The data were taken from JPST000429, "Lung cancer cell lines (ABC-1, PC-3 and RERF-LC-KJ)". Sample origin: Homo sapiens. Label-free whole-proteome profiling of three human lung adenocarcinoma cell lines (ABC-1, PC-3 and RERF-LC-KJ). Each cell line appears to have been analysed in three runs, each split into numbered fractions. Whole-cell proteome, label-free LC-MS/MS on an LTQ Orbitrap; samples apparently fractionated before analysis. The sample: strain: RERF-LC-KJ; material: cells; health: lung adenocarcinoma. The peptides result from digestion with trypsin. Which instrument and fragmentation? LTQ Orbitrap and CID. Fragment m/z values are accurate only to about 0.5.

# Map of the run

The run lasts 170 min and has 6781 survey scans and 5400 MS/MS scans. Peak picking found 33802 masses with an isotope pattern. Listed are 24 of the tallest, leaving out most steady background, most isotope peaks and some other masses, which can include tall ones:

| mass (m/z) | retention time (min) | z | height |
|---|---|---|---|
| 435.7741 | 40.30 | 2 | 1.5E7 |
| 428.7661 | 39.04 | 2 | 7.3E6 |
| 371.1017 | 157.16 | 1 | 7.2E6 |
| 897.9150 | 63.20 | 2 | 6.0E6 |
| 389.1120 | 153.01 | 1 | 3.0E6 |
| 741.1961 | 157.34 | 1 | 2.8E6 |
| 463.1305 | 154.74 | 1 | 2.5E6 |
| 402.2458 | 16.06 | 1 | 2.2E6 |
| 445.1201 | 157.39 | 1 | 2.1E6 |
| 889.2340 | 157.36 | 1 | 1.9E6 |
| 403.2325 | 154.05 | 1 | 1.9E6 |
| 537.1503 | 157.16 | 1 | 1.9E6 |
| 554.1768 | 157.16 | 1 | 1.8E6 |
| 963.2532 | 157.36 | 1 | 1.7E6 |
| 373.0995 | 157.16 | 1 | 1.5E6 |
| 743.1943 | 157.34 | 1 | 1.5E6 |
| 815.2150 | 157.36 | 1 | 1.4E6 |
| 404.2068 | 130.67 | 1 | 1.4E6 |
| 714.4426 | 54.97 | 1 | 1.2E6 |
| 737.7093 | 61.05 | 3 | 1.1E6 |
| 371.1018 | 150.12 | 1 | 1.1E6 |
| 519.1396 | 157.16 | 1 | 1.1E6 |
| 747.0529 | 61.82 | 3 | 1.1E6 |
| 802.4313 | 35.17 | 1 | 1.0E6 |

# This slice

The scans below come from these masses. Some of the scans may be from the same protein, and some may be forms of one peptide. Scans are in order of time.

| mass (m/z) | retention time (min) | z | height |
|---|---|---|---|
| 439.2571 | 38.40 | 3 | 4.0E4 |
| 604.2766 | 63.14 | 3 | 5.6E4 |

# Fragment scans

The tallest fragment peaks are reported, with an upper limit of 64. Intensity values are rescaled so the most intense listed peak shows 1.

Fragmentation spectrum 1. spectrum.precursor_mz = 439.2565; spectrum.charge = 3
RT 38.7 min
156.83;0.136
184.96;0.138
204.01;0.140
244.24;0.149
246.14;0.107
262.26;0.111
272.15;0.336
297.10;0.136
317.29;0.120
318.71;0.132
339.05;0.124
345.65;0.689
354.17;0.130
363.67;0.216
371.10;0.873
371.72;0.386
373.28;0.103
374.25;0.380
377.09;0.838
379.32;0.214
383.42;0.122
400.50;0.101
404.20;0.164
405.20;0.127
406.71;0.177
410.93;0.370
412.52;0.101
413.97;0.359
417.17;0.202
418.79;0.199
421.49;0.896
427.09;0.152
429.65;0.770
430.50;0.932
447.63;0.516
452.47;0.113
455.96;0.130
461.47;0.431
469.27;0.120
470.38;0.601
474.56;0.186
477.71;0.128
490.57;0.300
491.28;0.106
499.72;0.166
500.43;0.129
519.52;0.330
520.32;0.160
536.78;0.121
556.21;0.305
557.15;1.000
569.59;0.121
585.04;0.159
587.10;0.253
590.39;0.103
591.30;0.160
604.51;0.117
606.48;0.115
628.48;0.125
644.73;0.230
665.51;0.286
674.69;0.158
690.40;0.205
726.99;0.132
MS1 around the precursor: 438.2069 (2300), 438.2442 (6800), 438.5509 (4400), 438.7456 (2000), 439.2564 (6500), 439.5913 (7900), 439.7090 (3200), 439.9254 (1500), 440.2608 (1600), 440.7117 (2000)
Peptide: EAGLLAAVTLTQ[Deamidated]K (prob. 0.55) or something unlisted (prob. 0.45)
Protein: WD repeat-containing protein 81 (WDR81, Q562E7), if the peptide is right
Fragment annotation: y6++ 345.65; b4 371.10; y3 377.09; b9++ 413.97; b10-H2O++ 461.47; b10++ 470.38; y5 591.30; y6 690.40

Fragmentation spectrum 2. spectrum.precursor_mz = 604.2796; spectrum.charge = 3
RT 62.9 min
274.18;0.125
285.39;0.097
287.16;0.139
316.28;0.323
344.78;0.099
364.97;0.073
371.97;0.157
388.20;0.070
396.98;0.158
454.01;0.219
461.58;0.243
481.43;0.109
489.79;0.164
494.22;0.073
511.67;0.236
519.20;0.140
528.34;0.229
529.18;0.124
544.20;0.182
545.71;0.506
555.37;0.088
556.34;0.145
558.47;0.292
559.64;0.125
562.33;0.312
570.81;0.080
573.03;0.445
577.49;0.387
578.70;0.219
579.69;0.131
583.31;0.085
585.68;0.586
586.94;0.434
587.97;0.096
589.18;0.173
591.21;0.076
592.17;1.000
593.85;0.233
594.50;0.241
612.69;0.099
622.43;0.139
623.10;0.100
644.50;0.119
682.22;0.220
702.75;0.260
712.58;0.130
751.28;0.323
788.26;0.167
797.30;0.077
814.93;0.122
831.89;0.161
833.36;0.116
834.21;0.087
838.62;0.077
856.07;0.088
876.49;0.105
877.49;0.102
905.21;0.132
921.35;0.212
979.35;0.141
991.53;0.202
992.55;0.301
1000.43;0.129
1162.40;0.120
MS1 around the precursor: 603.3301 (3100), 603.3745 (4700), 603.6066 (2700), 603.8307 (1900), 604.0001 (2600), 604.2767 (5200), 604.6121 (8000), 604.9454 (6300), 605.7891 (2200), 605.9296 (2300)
Peptide: GSDSSIPDEEKMKEEK isolated at M+2 (prob. 0.50) or something unlisted (prob. 0.50)
Protein: Probable JmjC domain-containing histone demethylation protein 2C (JMJD1C, Q15652), if the peptide is right
Fragment annotation: y3-NH3 388.20; y6++ 396.98; b11++ 573.03; y9++ 583.31; b13++ 702.75; b15++ 831.89; y14++ 833.36; y15++ 876.49; y7 921.35

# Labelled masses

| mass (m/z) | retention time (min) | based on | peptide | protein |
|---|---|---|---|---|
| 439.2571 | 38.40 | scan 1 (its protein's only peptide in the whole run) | EAGLLAAVTLTQ[Deamidated]K (uncertain) | WDR81, if the peptide is right (rests on one peptide) |
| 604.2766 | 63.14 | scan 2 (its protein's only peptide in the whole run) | GSDSSIPDEEKMKEEK isolated at M+2 (only a guess) | JMJD1C, if the peptide is right (rests on one peptide) |